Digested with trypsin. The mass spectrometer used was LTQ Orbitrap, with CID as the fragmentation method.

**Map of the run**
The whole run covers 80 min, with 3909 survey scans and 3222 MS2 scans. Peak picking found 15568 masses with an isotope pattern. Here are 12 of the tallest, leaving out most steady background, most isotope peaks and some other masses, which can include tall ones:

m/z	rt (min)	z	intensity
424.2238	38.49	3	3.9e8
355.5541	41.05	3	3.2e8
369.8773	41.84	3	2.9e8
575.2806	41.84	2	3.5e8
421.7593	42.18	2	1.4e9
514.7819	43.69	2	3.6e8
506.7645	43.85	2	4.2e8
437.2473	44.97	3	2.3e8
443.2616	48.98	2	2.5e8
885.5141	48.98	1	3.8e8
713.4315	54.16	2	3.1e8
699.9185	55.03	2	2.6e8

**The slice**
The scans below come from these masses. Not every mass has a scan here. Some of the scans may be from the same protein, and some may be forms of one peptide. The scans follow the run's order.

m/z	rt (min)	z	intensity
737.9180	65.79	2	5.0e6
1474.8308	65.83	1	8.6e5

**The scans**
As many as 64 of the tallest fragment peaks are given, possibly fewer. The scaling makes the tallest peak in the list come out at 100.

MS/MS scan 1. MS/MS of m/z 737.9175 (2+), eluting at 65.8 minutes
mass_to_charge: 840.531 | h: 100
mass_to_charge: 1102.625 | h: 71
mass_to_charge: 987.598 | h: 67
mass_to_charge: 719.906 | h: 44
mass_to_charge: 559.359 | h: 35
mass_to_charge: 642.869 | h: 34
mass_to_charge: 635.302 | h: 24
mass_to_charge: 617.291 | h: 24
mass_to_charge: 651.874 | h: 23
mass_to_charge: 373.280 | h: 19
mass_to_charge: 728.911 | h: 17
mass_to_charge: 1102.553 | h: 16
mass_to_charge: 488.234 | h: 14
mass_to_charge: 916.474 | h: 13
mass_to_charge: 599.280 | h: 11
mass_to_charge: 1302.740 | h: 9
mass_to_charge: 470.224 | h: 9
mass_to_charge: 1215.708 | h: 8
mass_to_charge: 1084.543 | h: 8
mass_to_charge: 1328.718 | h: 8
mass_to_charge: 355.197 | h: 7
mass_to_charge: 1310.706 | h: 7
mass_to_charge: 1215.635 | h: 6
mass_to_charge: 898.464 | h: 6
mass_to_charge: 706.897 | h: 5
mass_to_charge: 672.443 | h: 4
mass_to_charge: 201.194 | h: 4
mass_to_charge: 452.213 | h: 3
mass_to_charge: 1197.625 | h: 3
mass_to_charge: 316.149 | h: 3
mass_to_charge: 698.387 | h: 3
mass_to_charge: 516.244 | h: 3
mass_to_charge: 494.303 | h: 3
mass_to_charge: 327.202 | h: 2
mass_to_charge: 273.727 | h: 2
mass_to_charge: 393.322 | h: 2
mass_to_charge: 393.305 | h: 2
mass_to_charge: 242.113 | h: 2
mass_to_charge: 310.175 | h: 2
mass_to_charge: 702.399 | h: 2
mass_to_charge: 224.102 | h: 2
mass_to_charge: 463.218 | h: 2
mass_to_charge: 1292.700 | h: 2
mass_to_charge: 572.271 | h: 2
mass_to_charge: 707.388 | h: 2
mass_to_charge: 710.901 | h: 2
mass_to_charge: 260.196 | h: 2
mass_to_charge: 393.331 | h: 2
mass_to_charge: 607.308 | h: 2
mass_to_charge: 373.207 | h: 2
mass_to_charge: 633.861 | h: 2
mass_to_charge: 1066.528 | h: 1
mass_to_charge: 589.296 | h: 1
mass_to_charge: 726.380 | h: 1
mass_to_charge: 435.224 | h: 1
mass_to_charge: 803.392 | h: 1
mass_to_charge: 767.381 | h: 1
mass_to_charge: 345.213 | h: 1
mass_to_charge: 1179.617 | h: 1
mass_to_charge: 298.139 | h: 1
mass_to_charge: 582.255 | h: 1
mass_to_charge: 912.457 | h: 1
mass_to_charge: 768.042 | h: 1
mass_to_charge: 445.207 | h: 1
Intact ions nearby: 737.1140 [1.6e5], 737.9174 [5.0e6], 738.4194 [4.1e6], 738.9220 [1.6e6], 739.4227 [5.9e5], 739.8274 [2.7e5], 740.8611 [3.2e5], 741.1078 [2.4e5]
Peak annotations: y2+ +LK = 260.20, y3+ +L = 373.28, y4+ +W = 559.36, y5+ +L = 672.44, y7+ +PA = 840.53, y8+ +F = 987.60, y8++ = 494.30, y9+ +D = 1102.63, y10+ +L = 1215.71, y11+ +S = 1302.74, y11++ = 651.87, y12++ +T = 702.40, b4+ = 373.21, b5+ +D = 488.23, b6+ +F = 635.30, b8+ +PA = 803.39, b9+ +L = 916.47, b10+ +W = 1102.55, b11+ +L = 1215.64, b12+ +L = 1328.72, y11-H2O++ = 642.87, b3-H2O+ = 242.11, b4-H2O+ = 355.20, b5-H2O+ = 470.22, b6-H2O+ = 617.29, b9-H2O+ = 898.46, b10-H2O+ = 1084.54, b11-H2O+ = 1197.63, b12-H2O+ = 1310.71, a4+ = 345.21, a6+ = 607.31, precursor-H2O++ = 728.91, int. SLD-H2O = 298.14, int. SLD = 316.15, int. SLDF = 463.22
Potential peptides:
- ATSLDFPALWLLK, 99%

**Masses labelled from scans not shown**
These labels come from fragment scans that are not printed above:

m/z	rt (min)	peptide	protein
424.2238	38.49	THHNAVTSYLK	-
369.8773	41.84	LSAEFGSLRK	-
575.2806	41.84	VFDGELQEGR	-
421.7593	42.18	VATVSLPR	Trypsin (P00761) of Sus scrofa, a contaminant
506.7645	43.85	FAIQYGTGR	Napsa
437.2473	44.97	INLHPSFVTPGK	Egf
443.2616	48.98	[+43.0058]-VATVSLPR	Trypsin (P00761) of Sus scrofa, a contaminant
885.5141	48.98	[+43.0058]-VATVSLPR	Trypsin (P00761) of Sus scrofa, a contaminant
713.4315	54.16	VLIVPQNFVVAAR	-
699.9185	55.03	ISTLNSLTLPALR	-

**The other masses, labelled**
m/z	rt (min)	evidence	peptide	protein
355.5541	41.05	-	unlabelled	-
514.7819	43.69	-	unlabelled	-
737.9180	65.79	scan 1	ATSLDFPALWLLK	-
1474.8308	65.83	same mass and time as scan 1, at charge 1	ATSLDFPALWLLK	-